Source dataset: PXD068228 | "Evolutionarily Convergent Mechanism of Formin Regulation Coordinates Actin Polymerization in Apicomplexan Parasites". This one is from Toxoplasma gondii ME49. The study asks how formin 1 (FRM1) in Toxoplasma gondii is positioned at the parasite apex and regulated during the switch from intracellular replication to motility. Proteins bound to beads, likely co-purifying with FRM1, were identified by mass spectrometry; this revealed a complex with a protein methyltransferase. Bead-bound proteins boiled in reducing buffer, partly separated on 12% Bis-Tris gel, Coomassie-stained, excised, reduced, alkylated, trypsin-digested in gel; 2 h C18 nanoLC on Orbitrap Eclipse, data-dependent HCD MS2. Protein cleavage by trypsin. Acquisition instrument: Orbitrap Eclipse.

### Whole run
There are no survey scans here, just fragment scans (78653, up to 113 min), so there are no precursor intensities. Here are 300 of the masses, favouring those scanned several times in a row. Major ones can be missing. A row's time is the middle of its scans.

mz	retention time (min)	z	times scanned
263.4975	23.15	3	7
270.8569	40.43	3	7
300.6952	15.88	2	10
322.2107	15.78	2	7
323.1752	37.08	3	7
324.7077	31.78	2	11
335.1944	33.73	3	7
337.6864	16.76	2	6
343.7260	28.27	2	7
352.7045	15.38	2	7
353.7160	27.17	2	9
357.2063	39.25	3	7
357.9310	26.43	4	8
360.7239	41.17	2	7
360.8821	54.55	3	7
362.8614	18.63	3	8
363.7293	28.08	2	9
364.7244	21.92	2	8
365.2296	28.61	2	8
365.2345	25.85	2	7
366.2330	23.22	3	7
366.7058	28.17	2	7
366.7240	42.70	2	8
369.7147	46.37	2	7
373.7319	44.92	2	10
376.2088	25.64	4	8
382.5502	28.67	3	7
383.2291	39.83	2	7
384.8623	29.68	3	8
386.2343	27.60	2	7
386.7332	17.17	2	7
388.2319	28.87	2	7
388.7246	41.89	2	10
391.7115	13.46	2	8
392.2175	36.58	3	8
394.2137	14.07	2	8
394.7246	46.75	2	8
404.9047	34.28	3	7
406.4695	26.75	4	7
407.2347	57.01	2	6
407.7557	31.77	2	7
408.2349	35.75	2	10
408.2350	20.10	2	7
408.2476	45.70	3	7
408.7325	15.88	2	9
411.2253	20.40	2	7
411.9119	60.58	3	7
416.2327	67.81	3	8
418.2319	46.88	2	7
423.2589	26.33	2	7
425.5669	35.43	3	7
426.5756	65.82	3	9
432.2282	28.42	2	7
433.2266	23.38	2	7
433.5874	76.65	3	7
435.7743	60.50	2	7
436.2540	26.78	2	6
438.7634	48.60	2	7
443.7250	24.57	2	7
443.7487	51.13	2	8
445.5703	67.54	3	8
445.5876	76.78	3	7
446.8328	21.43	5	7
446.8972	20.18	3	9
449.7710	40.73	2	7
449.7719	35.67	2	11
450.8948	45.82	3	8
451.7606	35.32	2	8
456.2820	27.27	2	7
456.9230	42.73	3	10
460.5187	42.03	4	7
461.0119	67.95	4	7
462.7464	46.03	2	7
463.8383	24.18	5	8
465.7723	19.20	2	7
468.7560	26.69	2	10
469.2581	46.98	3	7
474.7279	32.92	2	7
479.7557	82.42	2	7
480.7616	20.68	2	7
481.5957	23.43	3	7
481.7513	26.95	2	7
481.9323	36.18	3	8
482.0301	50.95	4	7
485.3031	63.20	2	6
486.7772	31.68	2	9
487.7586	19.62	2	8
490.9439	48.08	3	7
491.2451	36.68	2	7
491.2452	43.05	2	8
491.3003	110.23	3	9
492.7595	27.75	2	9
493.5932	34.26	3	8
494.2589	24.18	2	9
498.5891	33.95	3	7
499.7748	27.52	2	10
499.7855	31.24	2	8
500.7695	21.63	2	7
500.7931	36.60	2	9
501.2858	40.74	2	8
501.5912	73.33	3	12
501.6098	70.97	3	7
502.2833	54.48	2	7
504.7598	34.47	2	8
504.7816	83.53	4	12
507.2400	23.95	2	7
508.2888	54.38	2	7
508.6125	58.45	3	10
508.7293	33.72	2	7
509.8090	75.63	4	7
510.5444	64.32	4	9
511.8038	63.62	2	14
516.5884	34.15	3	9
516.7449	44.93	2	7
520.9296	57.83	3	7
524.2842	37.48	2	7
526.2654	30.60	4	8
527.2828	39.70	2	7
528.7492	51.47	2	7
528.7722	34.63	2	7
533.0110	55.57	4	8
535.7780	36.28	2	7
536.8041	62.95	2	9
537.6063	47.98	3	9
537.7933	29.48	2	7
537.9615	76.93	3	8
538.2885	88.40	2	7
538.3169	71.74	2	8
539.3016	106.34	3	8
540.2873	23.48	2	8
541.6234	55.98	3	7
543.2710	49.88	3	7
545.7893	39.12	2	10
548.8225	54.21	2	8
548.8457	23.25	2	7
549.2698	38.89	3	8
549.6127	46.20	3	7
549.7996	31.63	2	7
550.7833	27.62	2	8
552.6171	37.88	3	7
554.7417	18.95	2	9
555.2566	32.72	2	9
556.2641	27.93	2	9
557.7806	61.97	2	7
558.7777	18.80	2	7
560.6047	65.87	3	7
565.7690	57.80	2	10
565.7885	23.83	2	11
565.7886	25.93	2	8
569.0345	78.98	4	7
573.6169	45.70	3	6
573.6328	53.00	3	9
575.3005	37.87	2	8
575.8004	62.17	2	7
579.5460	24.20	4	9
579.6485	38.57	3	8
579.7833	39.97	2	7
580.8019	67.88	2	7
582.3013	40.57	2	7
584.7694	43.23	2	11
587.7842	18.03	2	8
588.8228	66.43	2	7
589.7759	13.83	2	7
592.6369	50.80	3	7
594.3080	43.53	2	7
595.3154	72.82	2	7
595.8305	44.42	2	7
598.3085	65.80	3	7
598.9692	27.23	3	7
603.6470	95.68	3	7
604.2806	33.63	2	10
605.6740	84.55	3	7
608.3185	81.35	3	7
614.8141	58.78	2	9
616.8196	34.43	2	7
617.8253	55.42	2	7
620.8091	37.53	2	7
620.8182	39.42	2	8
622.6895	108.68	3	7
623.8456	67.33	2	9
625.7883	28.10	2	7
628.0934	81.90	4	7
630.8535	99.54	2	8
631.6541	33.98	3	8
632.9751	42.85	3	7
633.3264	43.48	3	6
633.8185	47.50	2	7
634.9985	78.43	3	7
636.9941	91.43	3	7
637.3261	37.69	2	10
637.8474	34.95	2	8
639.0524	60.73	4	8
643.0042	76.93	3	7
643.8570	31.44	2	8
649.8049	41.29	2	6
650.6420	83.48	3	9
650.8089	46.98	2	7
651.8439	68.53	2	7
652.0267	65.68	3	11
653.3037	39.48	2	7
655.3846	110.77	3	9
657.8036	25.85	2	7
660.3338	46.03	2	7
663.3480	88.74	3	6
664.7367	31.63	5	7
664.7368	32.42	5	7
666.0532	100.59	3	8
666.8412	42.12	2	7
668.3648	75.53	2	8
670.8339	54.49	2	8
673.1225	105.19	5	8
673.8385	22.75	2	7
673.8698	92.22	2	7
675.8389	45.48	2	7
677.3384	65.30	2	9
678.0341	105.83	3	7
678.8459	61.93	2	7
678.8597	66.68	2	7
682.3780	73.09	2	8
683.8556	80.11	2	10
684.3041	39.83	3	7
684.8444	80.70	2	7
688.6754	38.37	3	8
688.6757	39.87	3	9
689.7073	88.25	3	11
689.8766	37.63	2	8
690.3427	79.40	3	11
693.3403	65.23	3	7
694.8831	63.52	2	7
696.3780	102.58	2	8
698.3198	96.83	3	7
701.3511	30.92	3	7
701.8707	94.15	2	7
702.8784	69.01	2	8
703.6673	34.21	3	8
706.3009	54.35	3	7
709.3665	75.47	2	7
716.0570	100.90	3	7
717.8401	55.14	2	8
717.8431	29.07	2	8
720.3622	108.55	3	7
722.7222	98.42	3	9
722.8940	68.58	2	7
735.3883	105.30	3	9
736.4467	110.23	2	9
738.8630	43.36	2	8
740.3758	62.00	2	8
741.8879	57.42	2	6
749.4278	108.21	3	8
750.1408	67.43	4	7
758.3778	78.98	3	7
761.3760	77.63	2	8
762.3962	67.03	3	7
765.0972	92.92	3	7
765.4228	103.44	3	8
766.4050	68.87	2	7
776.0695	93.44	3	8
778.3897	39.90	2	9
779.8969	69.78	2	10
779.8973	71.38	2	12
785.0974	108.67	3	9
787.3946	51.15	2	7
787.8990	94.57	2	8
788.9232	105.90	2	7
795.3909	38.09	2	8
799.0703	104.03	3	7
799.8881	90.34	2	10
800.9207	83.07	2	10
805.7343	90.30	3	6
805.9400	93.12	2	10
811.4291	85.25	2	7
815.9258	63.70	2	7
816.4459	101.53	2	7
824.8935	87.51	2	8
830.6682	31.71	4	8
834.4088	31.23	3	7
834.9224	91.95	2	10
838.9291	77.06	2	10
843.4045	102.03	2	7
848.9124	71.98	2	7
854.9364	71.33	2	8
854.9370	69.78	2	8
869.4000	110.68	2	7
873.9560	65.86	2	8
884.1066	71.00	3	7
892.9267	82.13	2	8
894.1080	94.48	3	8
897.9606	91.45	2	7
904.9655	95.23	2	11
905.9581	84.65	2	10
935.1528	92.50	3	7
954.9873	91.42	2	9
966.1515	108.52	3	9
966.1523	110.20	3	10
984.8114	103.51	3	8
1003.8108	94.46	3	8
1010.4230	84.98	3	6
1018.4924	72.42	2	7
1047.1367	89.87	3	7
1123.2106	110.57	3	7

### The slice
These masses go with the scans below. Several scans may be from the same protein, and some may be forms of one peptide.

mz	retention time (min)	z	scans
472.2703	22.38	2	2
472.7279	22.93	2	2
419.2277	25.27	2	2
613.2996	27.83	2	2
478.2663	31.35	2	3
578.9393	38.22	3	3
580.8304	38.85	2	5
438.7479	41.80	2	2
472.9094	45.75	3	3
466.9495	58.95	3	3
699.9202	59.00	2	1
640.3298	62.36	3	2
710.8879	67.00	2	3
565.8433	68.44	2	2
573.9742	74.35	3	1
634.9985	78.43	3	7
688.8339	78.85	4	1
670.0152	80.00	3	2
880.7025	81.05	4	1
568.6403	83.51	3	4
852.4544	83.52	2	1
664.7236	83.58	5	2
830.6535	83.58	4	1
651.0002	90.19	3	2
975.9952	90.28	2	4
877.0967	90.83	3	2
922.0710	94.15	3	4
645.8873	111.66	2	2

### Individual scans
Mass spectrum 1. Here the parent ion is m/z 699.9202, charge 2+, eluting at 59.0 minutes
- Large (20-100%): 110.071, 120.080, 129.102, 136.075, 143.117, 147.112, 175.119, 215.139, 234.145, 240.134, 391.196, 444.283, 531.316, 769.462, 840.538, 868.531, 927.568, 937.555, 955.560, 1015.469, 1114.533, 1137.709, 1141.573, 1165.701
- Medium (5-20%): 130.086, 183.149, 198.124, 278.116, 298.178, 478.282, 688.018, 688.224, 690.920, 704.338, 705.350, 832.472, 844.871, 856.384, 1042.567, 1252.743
Proposed peptide: ARVESLLVSPISK, probable
Interpreted peaks:
129.102 → y1-18
130.086 → y1-17
147.112 → y1
234.145 → y2
298.178 → int SPI
444.283 → y4
478.282 → b9^2+
531.316 → y5
690.920 → precursor-18^2+
769.462 → b7
840.538 → a8
868.531 → b8
927.568 → a9
937.555 → b9-18
955.560 → b9
1137.709 → a11
1165.701 → b11
1252.743 → b12

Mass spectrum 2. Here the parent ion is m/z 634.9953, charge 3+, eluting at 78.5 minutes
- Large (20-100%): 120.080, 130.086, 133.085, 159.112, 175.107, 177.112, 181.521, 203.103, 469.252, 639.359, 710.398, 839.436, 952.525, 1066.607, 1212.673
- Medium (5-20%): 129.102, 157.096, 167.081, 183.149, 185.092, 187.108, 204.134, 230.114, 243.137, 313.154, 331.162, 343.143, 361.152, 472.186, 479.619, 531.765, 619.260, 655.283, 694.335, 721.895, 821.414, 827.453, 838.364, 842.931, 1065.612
Proposed peptide: TTQMTQFLIEAGLHQGK, confident
Interpreted peaks:
120.080 → Imm-F
129.102 → y1-18
130.086 → y1-17
175.107 → a2
185.092 → b2-18
187.108 → y2-17
203.103 → b2
204.134 → y2
230.114 → int TQ
243.137 → int IE
313.154 → b3-18
331.162 → b3
343.143 → int TQM-18
361.152 → int TQM
469.252 → y4
639.359 → y6
710.398 → y7
821.414 → y8-18
838.364 → b7
839.436 → y8
952.525 → y9
1065.612 → y10
1212.673 → y11

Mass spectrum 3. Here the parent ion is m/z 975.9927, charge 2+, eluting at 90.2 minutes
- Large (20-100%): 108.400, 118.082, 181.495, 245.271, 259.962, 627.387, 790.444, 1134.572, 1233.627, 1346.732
Proposed peptide: AFEQELVDQTYPEILR, probable
Interpreted peaks:
627.387 → y5
790.444 → y6
1134.572 → y9
1233.627 → y10
1346.732 → y11

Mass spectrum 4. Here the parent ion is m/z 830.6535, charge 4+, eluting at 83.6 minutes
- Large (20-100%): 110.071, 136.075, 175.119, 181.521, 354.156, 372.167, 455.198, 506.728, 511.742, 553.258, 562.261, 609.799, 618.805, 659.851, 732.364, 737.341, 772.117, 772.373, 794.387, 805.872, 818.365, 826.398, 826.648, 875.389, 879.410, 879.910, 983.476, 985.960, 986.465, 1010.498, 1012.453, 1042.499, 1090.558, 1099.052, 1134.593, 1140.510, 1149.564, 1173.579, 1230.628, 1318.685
Proposed peptide: FSHLDGDHLTLLNVFHAYVQHGGGSPESER, confident
Interpreted peaks:
110.071 → Imm-H
136.075 → Imm-Y
175.119 → y1
354.156 → b3-18
372.167 → b3
455.198 → b8^2+
506.728 → y10^2+
511.742 → b9^2+
553.258 → b10-18^2+
562.261 → b10^2+
609.799 → b11-18^2+
618.805 → b11^2+
732.364 → b13^2+
737.341 → y14^2+
805.872 → y15^2+
818.365 → y8
826.398 → precursor-17^4+
826.648 → precursor-17^4+ iso1
875.389 → y9
879.410 → y16^2+
879.910 → y16^2+ iso1
983.476 → y27^3+
985.960 → y18^2+
986.465 → y18^2+ iso1
1012.453 → y10
1042.499 → y19^2+
1090.558 → b19^2+
1099.052 → y20^2+
1140.510 → y11
1149.564 → y21^2+

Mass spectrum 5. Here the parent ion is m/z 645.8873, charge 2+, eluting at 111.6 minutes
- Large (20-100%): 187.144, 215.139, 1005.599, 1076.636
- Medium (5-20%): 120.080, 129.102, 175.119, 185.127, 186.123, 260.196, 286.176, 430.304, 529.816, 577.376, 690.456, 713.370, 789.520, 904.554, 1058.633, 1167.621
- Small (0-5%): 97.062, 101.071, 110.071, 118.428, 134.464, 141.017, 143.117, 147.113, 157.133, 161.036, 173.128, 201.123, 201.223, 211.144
Proposed peptide: TLATDVLFGLLK, confident
Interpreted peaks:
120.080 → Imm-F
129.102 → y1-18
147.113 → y1
157.133 → int LA-28
185.127 → int LA
187.144 → a2
215.139 → b2
260.196 → y2
286.176 → b3
430.304 → y4
529.816 → y10-18^2+
577.376 → y5
690.456 → y6
789.520 → y7
904.554 → y8
1005.599 → y9
1058.633 → y10-18
1076.636 → y10

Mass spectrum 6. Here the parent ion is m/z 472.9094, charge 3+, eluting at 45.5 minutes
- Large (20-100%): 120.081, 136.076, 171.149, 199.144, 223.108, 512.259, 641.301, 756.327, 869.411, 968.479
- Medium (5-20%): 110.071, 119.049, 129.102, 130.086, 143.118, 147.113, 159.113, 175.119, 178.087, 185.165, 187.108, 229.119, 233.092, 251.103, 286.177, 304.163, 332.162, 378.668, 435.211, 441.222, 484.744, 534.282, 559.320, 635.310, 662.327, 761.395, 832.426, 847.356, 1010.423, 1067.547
Proposed peptide: YSVVVLDEAHER, confident
Interpreted peaks:
110.071 → Imm-H
136.076 → Imm-Y
159.113 → int SV-28
171.149 → int VV-28
175.119 → y1
187.108 → int SV
199.144 → int VV
223.108 → a2
229.119 → int LD
233.092 → b2-18
251.103 → b2
286.177 → int SVV
304.163 → y2
332.162 → b3-18
378.668 → y6^2+
435.211 → y7^2+
441.222 → y3
484.744 → y8^2+
512.259 → y4
534.282 → y9^2+
641.301 → y5
756.327 → y6
869.411 → y7
968.479 → y8
1067.547 → y9

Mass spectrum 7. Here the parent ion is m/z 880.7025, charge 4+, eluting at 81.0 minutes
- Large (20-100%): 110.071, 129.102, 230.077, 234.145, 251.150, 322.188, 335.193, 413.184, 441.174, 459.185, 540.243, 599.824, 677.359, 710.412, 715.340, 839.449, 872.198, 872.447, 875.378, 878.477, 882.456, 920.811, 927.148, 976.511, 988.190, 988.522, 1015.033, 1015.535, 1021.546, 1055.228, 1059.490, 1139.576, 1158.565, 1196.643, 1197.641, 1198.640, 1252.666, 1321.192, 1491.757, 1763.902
Proposed peptide: DNQTVALHPSTVLDHKPEWVIYHEYVLTSK, probable
Interpreted peaks:
110.071 → Imm-H
129.102 → y1-18
230.077 → b2
234.145 → y2
251.150 → int LH
322.188 → int ALH
335.193 → y3
413.184 → int PEW
441.174 → b4-18
459.185 → b4
540.243 → b5-18
710.412 → y6
839.449 → y7
882.456 → y14^2+
976.511 → y8
988.190 → y25^3+
988.522 → y25^3+ iso1
1015.033 → y16^2+
1015.535 → y16^2+ iso1
1139.576 → y9
1252.666 → y10
1321.192 → y22^2+
1491.757 → b14
1763.902 → y14

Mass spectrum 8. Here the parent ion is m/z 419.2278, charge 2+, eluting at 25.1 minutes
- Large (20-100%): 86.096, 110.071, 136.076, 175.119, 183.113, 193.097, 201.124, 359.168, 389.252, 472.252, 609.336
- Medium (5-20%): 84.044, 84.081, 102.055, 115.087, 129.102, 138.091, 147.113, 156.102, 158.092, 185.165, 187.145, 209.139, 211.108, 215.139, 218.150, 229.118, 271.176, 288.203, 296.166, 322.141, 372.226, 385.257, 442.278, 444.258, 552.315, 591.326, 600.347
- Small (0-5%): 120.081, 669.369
Proposed peptide: EVGYTIR, confident
Interpreted peaks:
84.044 → Imm-E-18
86.096 → Imm-L/I
102.055 → a1
136.076 → Imm-Y
158.092 → y1-17
175.119 → y1
187.145 → int TI-28
201.124 → a2
211.108 → b2-18
215.139 → int TI
229.118 → b2
271.176 → y2-17
288.203 → y2
296.166 → y5-18^2+
322.141 → int GYT
372.226 → y3-17
389.252 → y3
552.315 → y4
591.326 → y5-18
609.336 → y5
Another precursor seems to contribute: SRDLPSGTGPLR, charge 3, m/z 419.23; its peaks: b3 359.168, y3 385.257, y4 442.278, b4 472.252, y6 600.347

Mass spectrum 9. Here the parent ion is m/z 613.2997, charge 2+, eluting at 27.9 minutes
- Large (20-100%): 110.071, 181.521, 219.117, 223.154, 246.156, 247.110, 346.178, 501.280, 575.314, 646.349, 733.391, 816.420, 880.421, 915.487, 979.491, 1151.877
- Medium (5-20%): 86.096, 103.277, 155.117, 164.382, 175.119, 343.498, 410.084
Proposed peptide: M[Oxidation]VVM[Oxidation]SATLDAR, confident
Interpreted peaks:
86.096 → Imm-L/I
175.119 → y1
219.117 → a2
246.156 → y2
247.110 → b2
346.178 → b3
575.314 → y5
646.349 → y6
733.391 → y7
816.420 → y8-64
880.421 → y8
915.487 → y9-64
979.491 → y9

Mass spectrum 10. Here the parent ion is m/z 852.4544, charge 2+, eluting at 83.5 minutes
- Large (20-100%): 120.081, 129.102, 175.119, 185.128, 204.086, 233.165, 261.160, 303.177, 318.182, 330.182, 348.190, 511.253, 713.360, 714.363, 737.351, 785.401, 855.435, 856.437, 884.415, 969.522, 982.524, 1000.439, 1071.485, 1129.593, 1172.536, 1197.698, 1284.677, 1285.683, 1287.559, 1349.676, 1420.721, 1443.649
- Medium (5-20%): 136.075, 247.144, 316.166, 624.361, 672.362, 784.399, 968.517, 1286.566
Proposed peptide: ALVAGYFMQVAHLQR, confident
Interpreted peaks:
120.081 → Imm-F
136.075 → Imm-Y
175.119 → y1
185.128 → b2
303.177 → y2
624.361 → y5
982.524 → y8
1129.593 → y9
1349.676 → y11
1420.721 → y12
Another precursor seems to contribute: IFGVDTADFPEYNSK, charge 2, m/z 851.90; its peaks: b2 261.160, b3 318.182, y3 348.190, y4 511.253, y6 737.351, y7 884.415

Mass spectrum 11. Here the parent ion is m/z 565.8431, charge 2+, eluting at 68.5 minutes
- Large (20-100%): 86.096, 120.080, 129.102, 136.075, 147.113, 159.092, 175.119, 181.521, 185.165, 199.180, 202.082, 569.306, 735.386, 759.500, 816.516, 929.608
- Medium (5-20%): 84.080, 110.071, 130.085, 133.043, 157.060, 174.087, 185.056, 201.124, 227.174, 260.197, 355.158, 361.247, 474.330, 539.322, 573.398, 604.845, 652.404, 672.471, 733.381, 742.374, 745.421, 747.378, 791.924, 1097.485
Proposed peptide: SNLGSVVITLK, confident
Interpreted peaks:
84.080 → Imm-K-17
86.096 → Imm-L/I
129.102 → y1-18
130.085 → y1-17
147.113 → y1
174.087 → a2
185.056 → b2-17
202.082 → b2
260.197 → y2
355.158 → b4-17
361.247 → y3
474.330 → y4
573.398 → y5
672.471 → y6
759.500 → y7
816.516 → y8
929.608 → y9

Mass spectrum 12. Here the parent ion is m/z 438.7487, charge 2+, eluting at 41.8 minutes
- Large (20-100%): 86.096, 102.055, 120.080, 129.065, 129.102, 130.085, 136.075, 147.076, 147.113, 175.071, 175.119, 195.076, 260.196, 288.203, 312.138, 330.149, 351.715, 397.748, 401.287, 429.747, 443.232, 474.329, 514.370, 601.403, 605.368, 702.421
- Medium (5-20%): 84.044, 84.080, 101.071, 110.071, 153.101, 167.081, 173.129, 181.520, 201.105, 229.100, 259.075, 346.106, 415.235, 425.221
Proposed peptide: SSPMTILK, confident
Interpreted peaks:
84.080 → Imm-K-17
86.096 → Imm-L/I
129.102 → y1-18
130.085 → y1-17
147.076 → a2
147.113 → y1
175.071 → b2
201.105 → int PM-28
229.100 → int PM
260.196 → y2
312.138 → int PMT-18
330.149 → int PMT
351.715 → y6^2+
443.232 → int PMTI
474.329 → y4
605.368 → y5
702.421 → y6

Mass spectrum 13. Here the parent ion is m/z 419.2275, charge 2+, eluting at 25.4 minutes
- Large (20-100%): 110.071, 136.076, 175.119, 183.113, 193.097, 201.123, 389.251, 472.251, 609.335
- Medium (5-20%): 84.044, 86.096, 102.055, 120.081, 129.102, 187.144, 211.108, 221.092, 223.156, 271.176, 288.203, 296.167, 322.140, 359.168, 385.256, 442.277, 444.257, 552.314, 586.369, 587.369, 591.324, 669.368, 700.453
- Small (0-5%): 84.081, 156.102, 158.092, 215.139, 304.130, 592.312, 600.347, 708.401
The same precursor as scan 8 and at about the same time. Shared peaks include that scan's y1, y2, y3, y4 and y5.
Proposed peptide: EVGYTIR, confident
Interpreted peaks:
84.044 → Imm-E-18
86.096 → Imm-L/I
102.055 → a1
136.076 → Imm-Y
158.092 → y1-17
175.119 → y1
187.144 → int TI-28
193.097 → int GY-28
201.123 → a2
211.108 → b2-18
215.139 → int TI
221.092 → int GY
271.176 → y2-17
288.203 → y2
296.167 → y5-18^2+
304.130 → int GYT-18
322.140 → int GYT
389.251 → y3
552.314 → y4
591.324 → y5-18
592.312 → y5-17
609.335 → y5
708.401 → y6
Another precursor seems to contribute: SRDLPSGTGPLR, charge 3, m/z 419.23; its peaks: b3 359.168, y3 385.256, y4 442.277, b4 472.251, y6 600.347

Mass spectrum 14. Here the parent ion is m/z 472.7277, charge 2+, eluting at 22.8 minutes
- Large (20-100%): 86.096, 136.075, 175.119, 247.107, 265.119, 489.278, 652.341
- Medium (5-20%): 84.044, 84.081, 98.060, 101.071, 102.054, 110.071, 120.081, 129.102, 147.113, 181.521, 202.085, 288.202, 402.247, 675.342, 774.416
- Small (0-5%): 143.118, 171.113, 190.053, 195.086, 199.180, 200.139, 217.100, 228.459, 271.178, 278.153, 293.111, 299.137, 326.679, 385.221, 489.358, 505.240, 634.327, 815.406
Proposed peptide: EYYSNIR, confident
Interpreted peaks:
84.044 → Imm-E-18
86.096 → Imm-L/I
102.054 → a1
136.075 → Imm-Y
175.119 → y1
265.119 → a2
271.178 → y2-17
288.202 → y2
293.111 → b2
385.221 → y3-17
402.247 → y3
489.278 → y4
634.327 → y5-18
652.341 → y5
815.406 → y6

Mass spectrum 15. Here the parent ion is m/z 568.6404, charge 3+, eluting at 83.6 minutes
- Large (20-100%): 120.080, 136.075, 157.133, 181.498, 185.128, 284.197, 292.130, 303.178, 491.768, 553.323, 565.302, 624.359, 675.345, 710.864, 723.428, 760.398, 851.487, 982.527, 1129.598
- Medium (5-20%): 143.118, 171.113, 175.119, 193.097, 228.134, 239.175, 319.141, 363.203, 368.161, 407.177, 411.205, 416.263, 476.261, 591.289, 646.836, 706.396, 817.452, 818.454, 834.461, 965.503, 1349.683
The same neutral mass as scan 10, in a different charge state and at about the same time. Shared peaks include that scan's b2, y1, y2, y5, y8, y9 and y11.
Proposed peptide: ALVAGYFMQVAHLQR, confident
Interpreted peaks:
120.080 → Imm-F
136.075 → Imm-Y
143.118 → int VA-28
157.133 → a2
171.113 → int VA
175.119 → y1
185.128 → b2
228.134 → int QV
284.197 → b3
292.130 → int AGY
303.178 → y2
368.161 → int GYF
407.177 → int FMQ
416.263 → y3
491.768 → y8^2+
553.323 → y4
565.302 → y9^2+
624.359 → y5
646.836 → y10^2+
675.345 → y11^2+
706.396 → y6-17
710.864 → y12^2+
723.428 → y6
760.398 → y13^2+
834.461 → y7-17
851.487 → y7
965.503 → y8-17
982.527 → y8
1129.598 → y9
1349.683 → y11

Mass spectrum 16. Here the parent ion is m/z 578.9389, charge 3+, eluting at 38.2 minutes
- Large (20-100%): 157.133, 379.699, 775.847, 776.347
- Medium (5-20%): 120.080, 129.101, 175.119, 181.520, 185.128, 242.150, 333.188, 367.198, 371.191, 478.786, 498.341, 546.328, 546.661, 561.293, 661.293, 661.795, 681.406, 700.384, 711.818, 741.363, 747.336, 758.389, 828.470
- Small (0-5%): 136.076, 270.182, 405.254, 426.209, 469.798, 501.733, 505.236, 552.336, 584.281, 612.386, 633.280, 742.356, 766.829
Proposed peptide: ALGATGFDEDPRGDSAR, confident
Interpreted peaks:
120.080 → Imm-F
157.133 → a2
175.119 → y1
185.128 → b2
242.150 → b3
333.188 → y3
379.699 → y7^2+
426.209 → int DPRG
501.733 → y9^2+
505.236 → y5
584.281 → int PRGDSA
661.293 → y12^2+
661.795 → y12^2+ iso1
711.818 → y13^2+
741.363 → y7-17
747.336 → y14^2+
758.389 → y7
775.847 → y15^2+
776.347 → y15^2+ iso1

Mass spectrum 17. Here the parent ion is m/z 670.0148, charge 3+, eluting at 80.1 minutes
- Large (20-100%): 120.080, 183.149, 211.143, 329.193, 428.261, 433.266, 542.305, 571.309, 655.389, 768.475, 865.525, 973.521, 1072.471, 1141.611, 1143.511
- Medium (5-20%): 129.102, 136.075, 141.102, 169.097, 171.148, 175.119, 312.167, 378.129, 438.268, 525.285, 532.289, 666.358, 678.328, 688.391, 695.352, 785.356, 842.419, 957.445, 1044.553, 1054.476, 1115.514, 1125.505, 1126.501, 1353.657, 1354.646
Proposed peptide: KFQQYFDDAPILNVPGR, confident
Interpreted peaks:
120.080 → Imm-F
136.075 → Imm-Y
141.102 → int AP-28
169.097 → int AP
175.119 → y1
183.149 → int PI-28
211.143 → int PI
312.167 → y3-17
329.193 → y3
378.129 → int FDD
428.261 → y4
433.266 → y8^2+
438.268 → int PILN
532.289 → b4
542.305 → y5
655.389 → y6
678.328 → b5-17
695.352 → b5
768.475 → y7
842.419 → b6
865.525 → y8
957.445 → b7
1072.471 → b8
1115.514 → a9
1125.505 → b9-18
1126.501 → b9-18 iso1
1143.511 → b9
1353.657 → b11

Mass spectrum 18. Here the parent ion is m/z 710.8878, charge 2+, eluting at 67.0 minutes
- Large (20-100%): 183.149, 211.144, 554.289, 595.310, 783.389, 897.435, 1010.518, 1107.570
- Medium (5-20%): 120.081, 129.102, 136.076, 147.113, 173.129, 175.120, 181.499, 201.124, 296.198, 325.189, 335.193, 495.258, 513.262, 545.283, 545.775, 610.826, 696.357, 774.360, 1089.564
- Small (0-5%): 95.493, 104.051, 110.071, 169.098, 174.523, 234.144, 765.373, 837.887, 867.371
Proposed peptide: LSIPLNSTPYTSK, confident
Interpreted peaks:
129.102 → y1-18
136.076 → Imm-Y
147.113 → y1
173.129 → a2
183.149 → int IP-28
201.124 → b2
211.144 → int IP
234.144 → y2
296.198 → b3-18
325.189 → int PLN
335.193 → y3
545.283 → y10-18^2+
545.775 → y10-17^2+
554.289 → y10^2+
595.310 → y5
610.826 → y11^2+
696.357 → y6
765.373 → y7-18
783.389 → y7
897.435 → y8
1010.518 → y9
1089.564 → y10-18
1107.570 → y10

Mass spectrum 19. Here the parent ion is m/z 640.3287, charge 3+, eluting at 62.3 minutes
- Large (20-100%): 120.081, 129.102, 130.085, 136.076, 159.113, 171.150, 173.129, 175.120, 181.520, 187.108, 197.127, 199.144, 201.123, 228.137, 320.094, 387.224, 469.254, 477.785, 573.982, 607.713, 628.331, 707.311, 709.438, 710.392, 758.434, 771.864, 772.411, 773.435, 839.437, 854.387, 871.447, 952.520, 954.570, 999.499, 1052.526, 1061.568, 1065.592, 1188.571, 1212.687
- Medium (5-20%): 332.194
Compared with scan 2, the neutral mass is about 16.00 Da heavier. Recurring here: scan 2's y4, y7, y8, y9, y10 and y11.
Proposed peptide: TTQM[Oxidation]TQFLIEAGLHQGK, probable
Interpreted peaks:
120.081 → Imm-F
129.102 → y1-18
130.085 → y1-17
187.108 → y2-17
332.194 → y3
469.254 → y4
707.311 → b6
710.392 → y7
839.437 → y8
854.387 → b7
952.520 → y9
1065.592 → y10
1212.687 → y11

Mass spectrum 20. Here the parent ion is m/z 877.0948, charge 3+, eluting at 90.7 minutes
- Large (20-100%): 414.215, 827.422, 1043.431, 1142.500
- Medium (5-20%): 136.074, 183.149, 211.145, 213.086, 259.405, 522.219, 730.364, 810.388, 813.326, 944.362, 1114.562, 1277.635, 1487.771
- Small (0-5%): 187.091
Proposed peptide: HSEC[Carbamidomethyl]GELMVVPLYSSLPPAMQQR, probable
Interpreted peaks:
136.074 → Imm-Y
183.149 → int PL-28
211.145 → int PL
414.215 → y7^2+
522.219 → b9^2+
730.364 → y6
810.388 → y7-17
813.326 → b7
827.422 → y7
944.362 → b8
1043.431 → b9
1114.562 → y10
1142.500 → b10
1277.635 → y11
1487.771 → y13

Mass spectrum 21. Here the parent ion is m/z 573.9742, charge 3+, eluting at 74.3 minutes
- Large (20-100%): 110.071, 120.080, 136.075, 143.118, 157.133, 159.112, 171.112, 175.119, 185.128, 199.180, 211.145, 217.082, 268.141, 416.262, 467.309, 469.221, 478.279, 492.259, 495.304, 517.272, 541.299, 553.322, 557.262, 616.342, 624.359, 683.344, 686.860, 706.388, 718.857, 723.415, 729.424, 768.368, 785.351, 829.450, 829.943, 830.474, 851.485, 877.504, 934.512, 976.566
Relative to scan 15, this peptide measures about 16.00 Da heavier. The peaks in common include that scan's b2, y1, y3, y4, y5 and y7. Moved by the same mass, divided by the ion's charge: scan 15's y11^2+ to 683.344, y12^2+ to 718.857.
Proposed peptide: ALVAGYFM[Oxidation]QVAHLQR, confident
Interpreted peaks:
110.071 → Imm-H
120.080 → Imm-F
136.075 → Imm-Y
143.118 → int VA-28
157.133 → a2
171.112 → int VA
175.119 → y1
185.128 → b2
416.262 → y3
553.322 → y4
624.359 → y5
683.344 → y11^2+
686.860 → y12-64^2+
718.857 → y12^2+
851.485 → y7

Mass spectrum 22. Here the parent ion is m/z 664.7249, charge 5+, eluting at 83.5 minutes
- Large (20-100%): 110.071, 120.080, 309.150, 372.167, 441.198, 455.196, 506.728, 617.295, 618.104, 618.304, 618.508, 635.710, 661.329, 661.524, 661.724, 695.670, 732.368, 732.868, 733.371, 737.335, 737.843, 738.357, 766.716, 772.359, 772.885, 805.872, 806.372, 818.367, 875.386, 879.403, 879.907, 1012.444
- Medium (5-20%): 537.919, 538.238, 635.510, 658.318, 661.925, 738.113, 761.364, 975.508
The same neutral mass as scan 4, in a different charge state and at about the same time. The peaks in common include scan 4's b13^2+, y8, y9, y10, y10^2+, y14^2+, y15^2+ and y16^2+.
Proposed peptide: FSHLDGDHLTLLNVFHAYVQHGGGSPESER, probable
Interpreted peaks:
110.071 → Imm-H
120.080 → Imm-F
309.150 → y5^2+
372.167 → b3
455.196 → b8^2+
506.728 → y10^2+
617.295 → y5
732.368 → b13^2+
732.868 → b13^2+ iso1
733.371 → b13^2+ iso2
737.335 → y14^2+
737.843 → y14^2+ iso1
766.716 → y21^3+
805.872 → y15^2+
806.372 → y15^2+ iso1
818.367 → y8
875.386 → y9
879.403 → y16^2+
879.907 → y16^2+ iso1
1012.444 → y10

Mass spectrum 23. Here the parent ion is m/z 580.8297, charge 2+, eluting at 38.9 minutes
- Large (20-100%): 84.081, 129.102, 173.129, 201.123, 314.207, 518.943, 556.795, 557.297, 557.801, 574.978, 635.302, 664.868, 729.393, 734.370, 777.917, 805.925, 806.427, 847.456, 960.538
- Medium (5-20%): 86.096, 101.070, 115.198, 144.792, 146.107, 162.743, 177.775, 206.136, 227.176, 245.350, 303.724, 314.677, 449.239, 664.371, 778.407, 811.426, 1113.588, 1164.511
Proposed peptide: TVILVGETGSGK, probable
Interpreted peaks:
84.081 → Imm-K-17
86.096 → Imm-L/I
129.102 → y1-18
173.129 → a2
201.123 → b2
227.176 → int IL
314.207 → b3
449.239 → y5
635.302 → y7
734.370 → y8
847.456 → y9
960.538 → y10

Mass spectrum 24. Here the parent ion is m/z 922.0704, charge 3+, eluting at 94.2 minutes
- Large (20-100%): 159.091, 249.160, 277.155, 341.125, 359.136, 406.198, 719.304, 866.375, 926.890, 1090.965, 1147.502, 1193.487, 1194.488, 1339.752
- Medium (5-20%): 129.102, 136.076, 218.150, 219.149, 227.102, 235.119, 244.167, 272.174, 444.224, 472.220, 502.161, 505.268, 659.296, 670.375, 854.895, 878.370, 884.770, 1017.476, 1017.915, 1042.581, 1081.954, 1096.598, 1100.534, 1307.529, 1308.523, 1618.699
Proposed peptide: GDWLLEQAPHFYNPDDFPEC[Carbamidomethyl]DAK, probable
Interpreted peaks:
129.102 → y1-18
136.076 → Imm-Y
159.091 → Imm-W
218.150 → y2
341.125 → b3-18
359.136 → b3
444.224 → a4
472.220 → b4
502.161 → int PEC[Carbamidomethyl]D
659.296 → int PHFYN
719.304 → y6
866.375 → y7
1193.487 → y10
1194.488 → y10 iso1
1307.529 → y11
1308.523 → y11 iso1
Another precursor seems to contribute: YIEVPTVELNDTIIPK, charge 2, m/z 922.50; its peaks: y2 244.167, b2 277.155, b3 406.198, b4 505.268, y9 1042.581, y12 1339.752

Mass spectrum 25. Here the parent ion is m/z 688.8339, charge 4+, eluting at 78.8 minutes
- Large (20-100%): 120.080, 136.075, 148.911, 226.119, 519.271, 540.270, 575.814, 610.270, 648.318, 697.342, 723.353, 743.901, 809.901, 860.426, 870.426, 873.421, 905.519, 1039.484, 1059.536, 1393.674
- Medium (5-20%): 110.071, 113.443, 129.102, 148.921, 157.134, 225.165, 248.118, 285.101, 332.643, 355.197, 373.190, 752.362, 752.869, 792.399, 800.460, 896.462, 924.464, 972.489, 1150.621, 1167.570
Proposed peptide: M[Oxidation]HPVEIFYTPQPEKDYLEAC[Carbamidomethyl]IR, confident
Interpreted peaks:
110.071 → Imm-H
120.080 → Imm-F
136.075 → Imm-Y
226.119 → int PQ
285.101 → b2
355.197 → int PEK
519.271 → y4
540.270 → y13^3+
610.270 → b5
648.318 → y5
697.342 → y11^2+
723.353 → b6
752.362 → y12-18^2+
752.869 → y12-17^2+
809.901 → y13^2+
860.426 → y14^2+
870.426 → b7
924.464 → y7
1039.484 → y8
1167.570 → y9
1393.674 → y11

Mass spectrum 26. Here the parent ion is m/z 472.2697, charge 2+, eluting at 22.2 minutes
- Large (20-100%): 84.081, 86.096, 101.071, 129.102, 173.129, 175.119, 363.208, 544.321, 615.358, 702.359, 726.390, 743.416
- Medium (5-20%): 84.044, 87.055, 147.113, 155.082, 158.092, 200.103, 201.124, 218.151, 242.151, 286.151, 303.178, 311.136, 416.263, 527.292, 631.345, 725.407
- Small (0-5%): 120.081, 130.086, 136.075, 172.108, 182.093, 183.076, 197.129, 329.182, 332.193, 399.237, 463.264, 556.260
Proposed peptide: KLPSWNAK, confident
Interpreted peaks:
84.081 → Imm-K-17
86.096 → Imm-L/I
87.055 → Imm-N
129.102 → y1-18
130.086 → y1-17
147.113 → y1
201.124 → y2-17
218.151 → y2
332.193 → y3
463.264 → precursor-18^2+
702.359 → y6
726.390 → b6

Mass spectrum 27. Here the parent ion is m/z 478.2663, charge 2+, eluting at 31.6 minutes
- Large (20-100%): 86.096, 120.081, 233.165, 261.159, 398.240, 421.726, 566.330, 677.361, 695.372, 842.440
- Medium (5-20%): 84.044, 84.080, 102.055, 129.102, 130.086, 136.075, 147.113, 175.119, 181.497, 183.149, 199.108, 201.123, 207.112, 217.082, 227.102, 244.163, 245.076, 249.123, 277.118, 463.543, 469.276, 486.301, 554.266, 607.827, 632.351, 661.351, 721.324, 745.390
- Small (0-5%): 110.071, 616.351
Proposed peptide: IFEPAPGPK, confident
Interpreted peaks:
84.044 → Imm-E-18
84.080 → Imm-K-17
86.096 → Imm-L/I
102.055 → Imm-E
120.081 → Imm-F
129.102 → y1-18
130.086 → y1-17
147.113 → y1
199.108 → int EP-28
227.102 → int EP
233.165 → a2
244.163 → y2
249.123 → int FE-28
261.159 → b2
277.118 → int FE
398.240 → y4
421.726 → y8^2+
469.276 → y5
566.330 → y6
677.361 → y7-18
695.372 → y7
842.440 → y8

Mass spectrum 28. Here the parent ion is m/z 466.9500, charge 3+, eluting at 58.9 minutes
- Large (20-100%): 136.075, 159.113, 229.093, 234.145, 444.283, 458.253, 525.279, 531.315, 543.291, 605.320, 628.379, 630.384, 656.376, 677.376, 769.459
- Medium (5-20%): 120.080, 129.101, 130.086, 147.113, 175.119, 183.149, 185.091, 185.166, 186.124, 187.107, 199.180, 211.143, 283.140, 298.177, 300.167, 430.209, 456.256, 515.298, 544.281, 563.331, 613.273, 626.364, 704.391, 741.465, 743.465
The same neutral mass as scan 1, in a different charge state and at about the same time. Recurring here: scan 1's b7, y1, y2, y4 and y5.
Proposed peptide: ARVESLLVSPISK, confident
Interpreted peaks:
129.101 → y1-18
130.086 → y1-17
147.113 → y1
159.113 → int VS-28
183.149 → int PI-28
185.091 → int SP
187.107 → int VS
211.143 → int PI
234.145 → y2
298.177 → int SPI
444.283 → y4
456.256 → b4
515.298 → a5
525.279 → b5-18
531.315 → y5
543.291 → b5
628.379 → a6
630.384 → y6
656.376 → b6
741.465 → a7
743.465 → y7
769.459 → b7

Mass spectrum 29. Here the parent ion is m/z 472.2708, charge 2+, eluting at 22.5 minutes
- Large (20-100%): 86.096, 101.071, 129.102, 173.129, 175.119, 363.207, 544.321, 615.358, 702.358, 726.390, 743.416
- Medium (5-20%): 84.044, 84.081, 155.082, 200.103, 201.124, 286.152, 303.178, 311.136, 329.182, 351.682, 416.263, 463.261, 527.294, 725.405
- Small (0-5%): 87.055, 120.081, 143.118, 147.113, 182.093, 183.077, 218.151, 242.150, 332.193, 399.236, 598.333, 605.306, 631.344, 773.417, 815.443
Same precursor as scan 26 and at about the same time. Recurring here: scan 26's b6, y1, y2, y3 and y6.
Proposed peptide: KLPSWNAK, confident
Interpreted peaks:
84.081 → Imm-K-17
86.096 → Imm-L/I
87.055 → Imm-N
129.102 → y1-18
147.113 → y1
201.124 → y2-17
218.151 → y2
332.193 → y3
351.682 → y6^2+
605.306 → y5
702.358 → y6
726.390 → b6
815.443 → y7

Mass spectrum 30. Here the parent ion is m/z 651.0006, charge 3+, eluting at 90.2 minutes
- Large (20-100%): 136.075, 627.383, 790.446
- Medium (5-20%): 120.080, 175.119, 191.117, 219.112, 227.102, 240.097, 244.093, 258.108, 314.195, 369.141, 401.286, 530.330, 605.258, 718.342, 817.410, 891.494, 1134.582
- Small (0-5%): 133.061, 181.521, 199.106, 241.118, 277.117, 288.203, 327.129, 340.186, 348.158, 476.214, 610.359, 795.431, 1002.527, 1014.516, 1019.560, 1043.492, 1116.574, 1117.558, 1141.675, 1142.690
Same neutral mass as scan 3, at another charge and at about the same time. The peaks in common include scan 3's y5, y6 and y9.
Proposed peptide: AFEQELVDQTYPEILR, confident
Interpreted peaks:
120.080 → Imm-F
136.075 → Imm-Y
175.119 → y1
191.117 → a2
219.112 → b2
227.102 → int PE
240.097 → int EQ-18
244.093 → int DQ
258.108 → int EQ
277.117 → int FE
288.203 → y2
314.195 → y5^2+
340.186 → int PEI
348.158 → b3
401.286 → y3
476.214 → b4
530.330 → y4
605.258 → b5
610.359 → y5-17
627.383 → y5
718.342 → b6
790.446 → y6
817.410 → b7
891.494 → y7
1002.527 → y8-17
1019.560 → y8
1116.574 → y9-18
1117.558 → y9-17
1134.582 → y9

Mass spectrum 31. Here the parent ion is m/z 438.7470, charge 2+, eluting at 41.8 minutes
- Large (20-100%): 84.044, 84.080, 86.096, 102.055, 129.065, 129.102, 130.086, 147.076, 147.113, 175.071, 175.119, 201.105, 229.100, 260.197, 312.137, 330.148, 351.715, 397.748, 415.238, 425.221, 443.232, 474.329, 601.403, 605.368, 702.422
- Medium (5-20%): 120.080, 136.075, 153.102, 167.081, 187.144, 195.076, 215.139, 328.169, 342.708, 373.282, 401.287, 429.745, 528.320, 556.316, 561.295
The same precursor as scan 12 and at about the same time. Shared peaks include scan 12's b2, y1, y2, y4, y5, y6 and y6^2+.
Proposed peptide: SSPMTILK, confident
Interpreted peaks:
84.080 → Imm-K-17
86.096 → Imm-L/I
129.102 → y1-18
130.086 → y1-17
147.076 → a2
147.113 → y1
175.071 → b2
187.144 → int TI-28
201.105 → int PM-28
215.139 → int TI
229.100 → int PM
260.197 → y2
312.137 → int PMT-18
330.148 → int PMT
342.708 → y6-18^2+
351.715 → y6^2+
373.282 → y3
429.745 → precursor-18^2+
443.232 → int PMTI
474.329 → y4
556.316 → int PMTIL
605.368 → y5
702.422 → y6

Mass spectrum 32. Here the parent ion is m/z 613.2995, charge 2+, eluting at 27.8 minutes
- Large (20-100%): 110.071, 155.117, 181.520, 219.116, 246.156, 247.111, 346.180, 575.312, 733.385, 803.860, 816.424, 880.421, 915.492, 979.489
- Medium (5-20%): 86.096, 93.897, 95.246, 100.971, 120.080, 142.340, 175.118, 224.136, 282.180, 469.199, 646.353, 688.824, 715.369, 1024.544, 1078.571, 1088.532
The same precursor as scan 9 and at about the same time. Shared peaks include scan 9's b3, y1, y2, y5, y6, y7, y8 and y9.
Proposed peptide: M[Oxidation]VVM[Oxidation]SATLDAR, confident
Interpreted peaks:
86.096 → Imm-L/I
175.118 → y1
219.116 → a2
246.156 → y2
247.111 → b2
282.180 → b3-64
346.180 → b3
575.312 → y5
646.353 → y6
715.369 → y7-18
733.385 → y7
816.424 → y8-64
880.421 → y8
915.492 → y9-64
979.489 → y9

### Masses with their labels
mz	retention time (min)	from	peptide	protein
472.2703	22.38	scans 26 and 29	KLPSWNAK	RNA helicase (A0A125YS58)
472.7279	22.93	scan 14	EYYSNIR	RNA helicase (A0A125YS58)
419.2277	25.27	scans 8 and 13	EVGYTIR	RNA helicase (A0A125YS58)
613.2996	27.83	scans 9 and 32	M[Oxidation]VVM[Oxidation]SATLDAR	RNA helicase (A0A125YS58)
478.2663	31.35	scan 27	IFEPAPGPK	RNA helicase (A0A125YS58)
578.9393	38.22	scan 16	ALGATGFDEDPRGDSAR	RNA helicase (A0A125YS58)
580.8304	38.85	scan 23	TVILVGETGSGK	RNA helicase (A0A125YS58)
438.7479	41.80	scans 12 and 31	SSPMTILK	RNA helicase (A0A125YS58)
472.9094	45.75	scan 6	YSVVVLDEAHER	RNA helicase (A0A125YS58)
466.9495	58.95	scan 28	ARVESLLVSPISK	RNA helicase (A0A125YS58)
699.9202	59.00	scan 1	ARVESLLVSPISK	RNA helicase (A0A125YS58)
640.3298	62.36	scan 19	TTQM[Oxidation]TQFLIEAGLHQGK	RNA helicase (A0A125YS58)
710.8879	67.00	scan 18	LSIPLNSTPYTSK	RNA helicase (A0A125YS58)
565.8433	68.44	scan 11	SNLGSVVITLK	RNA helicase (A0A125YS58)
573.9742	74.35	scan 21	ALVAGYFM[Oxidation]QVAHLQR	RNA helicase (A0A125YS58)
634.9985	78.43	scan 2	TTQMTQFLIEAGLHQGK	RNA helicase (A0A125YS58)
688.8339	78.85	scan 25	M[Oxidation]HPVEIFYTPQPEKDYLEAC[Carbamidomethyl]IR	RNA helicase (A0A125YS58)
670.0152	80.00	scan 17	KFQQYFDDAPILNVPGR	RNA helicase (A0A125YS58)
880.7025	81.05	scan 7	DNQTVALHPSTVLDHKPEWVIYHEYVLTSK	RNA helicase (A0A125YS58)
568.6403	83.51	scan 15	ALVAGYFMQVAHLQR	RNA helicase (A0A125YS58)
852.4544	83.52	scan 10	ALVAGYFMQVAHLQR	RNA helicase (A0A125YS58)
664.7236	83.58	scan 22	FSHLDGDHLTLLNVFHAYVQHGGGSPESER	RNA helicase (A0A125YS58)
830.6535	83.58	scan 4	FSHLDGDHLTLLNVFHAYVQHGGGSPESER	RNA helicase (A0A125YS58)
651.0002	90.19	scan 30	AFEQELVDQTYPEILR	RNA helicase (A0A125YS58)
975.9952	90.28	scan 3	AFEQELVDQTYPEILR	RNA helicase (A0A125YS58)
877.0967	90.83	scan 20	HSEC[Carbamidomethyl]GELMVVPLYSSLPPAMQQR	RNA helicase (A0A125YS58)
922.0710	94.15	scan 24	GDWLLEQAPHFYNPDDFPEC[Carbamidomethyl]DAK	RNA helicase (A0A125YS58)
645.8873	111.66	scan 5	TLATDVLFGLLK	RNA helicase (A0A125YS58)

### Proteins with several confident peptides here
- Scans 1, 2, 3, 4, 5, 6, 7, 8, 9, 10, 11, 12, 13, 14, 15, 16, 17, 18, 19, 20, 21, 22, 23, 24, 25, 26, 27, 28, 29, 30, 31 and 32: 22 peptides of RNA helicase (TGME49_233520, A0A125YS58). These scans cover residues 15-31, 123-130, 142-170, 200-206, 211-218, 238-261, 272-321, 359-390, 434-446, 472-498, 600-629, 659-678, 680-694, 703-732 and 743-765 of its 801 residues.